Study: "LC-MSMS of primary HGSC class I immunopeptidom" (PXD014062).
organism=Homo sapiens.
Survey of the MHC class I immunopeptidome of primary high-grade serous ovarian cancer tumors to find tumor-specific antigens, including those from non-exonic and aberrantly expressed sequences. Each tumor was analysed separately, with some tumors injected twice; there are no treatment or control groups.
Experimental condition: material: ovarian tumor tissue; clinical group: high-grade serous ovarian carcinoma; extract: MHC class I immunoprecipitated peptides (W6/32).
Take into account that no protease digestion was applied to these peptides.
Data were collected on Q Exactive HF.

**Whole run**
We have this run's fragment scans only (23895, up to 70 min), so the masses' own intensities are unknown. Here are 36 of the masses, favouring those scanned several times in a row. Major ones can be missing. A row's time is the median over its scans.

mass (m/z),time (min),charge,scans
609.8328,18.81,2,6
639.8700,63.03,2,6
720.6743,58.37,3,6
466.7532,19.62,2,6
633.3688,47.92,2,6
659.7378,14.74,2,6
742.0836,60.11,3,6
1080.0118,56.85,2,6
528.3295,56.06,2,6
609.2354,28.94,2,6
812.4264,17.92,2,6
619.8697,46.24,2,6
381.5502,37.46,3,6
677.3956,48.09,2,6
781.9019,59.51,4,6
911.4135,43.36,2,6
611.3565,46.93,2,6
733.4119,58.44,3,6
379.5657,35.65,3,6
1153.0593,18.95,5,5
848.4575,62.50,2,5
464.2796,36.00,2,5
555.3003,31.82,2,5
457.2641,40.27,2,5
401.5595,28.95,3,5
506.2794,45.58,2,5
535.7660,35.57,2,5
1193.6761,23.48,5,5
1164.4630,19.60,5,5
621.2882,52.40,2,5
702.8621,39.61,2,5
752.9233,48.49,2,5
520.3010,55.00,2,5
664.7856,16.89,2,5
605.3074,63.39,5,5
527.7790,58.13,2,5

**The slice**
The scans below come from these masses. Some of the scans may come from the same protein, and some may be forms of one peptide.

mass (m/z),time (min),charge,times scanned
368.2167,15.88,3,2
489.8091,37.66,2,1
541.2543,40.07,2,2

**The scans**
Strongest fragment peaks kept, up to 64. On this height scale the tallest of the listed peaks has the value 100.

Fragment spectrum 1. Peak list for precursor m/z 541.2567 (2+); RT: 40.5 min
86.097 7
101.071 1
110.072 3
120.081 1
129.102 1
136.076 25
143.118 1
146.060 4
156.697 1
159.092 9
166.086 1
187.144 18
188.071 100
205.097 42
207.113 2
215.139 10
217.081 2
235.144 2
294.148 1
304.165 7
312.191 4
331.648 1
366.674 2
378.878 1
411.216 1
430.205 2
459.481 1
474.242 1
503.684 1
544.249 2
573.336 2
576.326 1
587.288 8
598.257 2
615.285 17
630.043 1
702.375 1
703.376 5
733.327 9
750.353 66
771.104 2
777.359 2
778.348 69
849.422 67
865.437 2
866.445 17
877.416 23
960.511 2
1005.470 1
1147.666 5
Interpretation: GTDRNAYVW [99%]
Source protein: Actin-related protein 2/3 complex subunit 1B (ARPC1B, O15143)
Explained peaks: {"136.076": "immonium Y", "159.092": "immonium W", "205.097": "y1", "304.165": "y2", "430.205": "b4", "544.249": "b5", "587.288": "a6", "598.257": "b6-NH3", "615.285": "b6", "750.353": "a7", "778.348": "b7", "849.422": "a8", "877.416": "b8"}

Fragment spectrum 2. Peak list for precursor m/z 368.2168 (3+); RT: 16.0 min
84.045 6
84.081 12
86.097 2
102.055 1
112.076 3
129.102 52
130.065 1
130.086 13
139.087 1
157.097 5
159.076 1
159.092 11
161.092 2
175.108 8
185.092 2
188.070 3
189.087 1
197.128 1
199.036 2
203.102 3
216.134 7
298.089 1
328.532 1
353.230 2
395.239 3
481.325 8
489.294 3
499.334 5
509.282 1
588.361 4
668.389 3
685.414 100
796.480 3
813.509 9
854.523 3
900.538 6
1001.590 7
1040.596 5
Interpretation: TTSKPVRKW [99%]
Source protein: BBSome complex member BBS7 (BBS7, Q8IWZ6)
Explained peaks: {"84.081": "immonium K-NH3", "159.092": "immonium W", "161.092": "internal TS-CO", "175.108": "a2", "185.092": "b2-H2O", "189.087": "internal TS", "197.128": "internal PV", "203.102": "b2", "216.134": "internal SK", "353.230": "internal PVR", "481.325": "internal KPVR", "489.294": "y3", "588.361": "y4", "668.389": "y5-NH3", "685.414": "y5", "796.480": "y6-NH3", "813.509": "y6", "900.538": "y7", "1001.590": "y8"}

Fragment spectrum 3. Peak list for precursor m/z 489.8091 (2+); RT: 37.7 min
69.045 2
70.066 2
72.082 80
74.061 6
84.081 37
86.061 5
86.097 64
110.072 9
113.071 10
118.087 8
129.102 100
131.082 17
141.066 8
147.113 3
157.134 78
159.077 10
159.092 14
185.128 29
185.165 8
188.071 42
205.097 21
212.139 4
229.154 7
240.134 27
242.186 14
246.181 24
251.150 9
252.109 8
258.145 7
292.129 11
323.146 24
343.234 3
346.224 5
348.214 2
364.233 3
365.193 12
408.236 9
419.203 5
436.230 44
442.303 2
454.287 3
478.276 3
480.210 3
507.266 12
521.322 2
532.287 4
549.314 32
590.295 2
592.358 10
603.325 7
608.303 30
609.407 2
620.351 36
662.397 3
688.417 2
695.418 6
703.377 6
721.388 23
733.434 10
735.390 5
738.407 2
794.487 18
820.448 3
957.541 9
Interpretation: ALANHLIKV [95%]
Source protein: EH domain-containing protein 3 (EHD3, Q9NZN3) (or a close relative)
Explained peaks: {"72.082": "immonium V", "84.081": "immonium K-NH3", "86.097": "immonium L/I", "110.072": "immonium H", "118.087": "y1", "157.134": "a2", "185.128": "b2", "229.154": "y2-NH3", "246.181": "y2", "323.146": "internal ANH", "364.233": "internal HLI", "365.193": "internal NHL", "436.230": "internal LANH", "454.287": "y8++", "478.276": "internal NHLI", "507.266": "b5", "592.358": "a6", "603.325": "b6-NH3", "609.407": "y5", "620.351": "b6", "733.434": "b7", "794.487": "y7"}
Probable second peptide in the scan: GTVLKTSSW (2+), giving b2 159.077, y1 205.097, b3 258.145, y2 292.129, y4 480.210, y5 608.303, y6 721.388

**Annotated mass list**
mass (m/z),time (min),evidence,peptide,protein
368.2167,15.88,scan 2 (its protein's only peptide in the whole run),TTSKPVRKW,BBS7 (rests on one peptide)
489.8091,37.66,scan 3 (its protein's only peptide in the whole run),ALANHLIKV,EHD3 (or a close relative) (rests on one peptide)
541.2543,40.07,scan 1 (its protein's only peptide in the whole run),GTDRNAYVW,ARPC1B (rests on one peptide)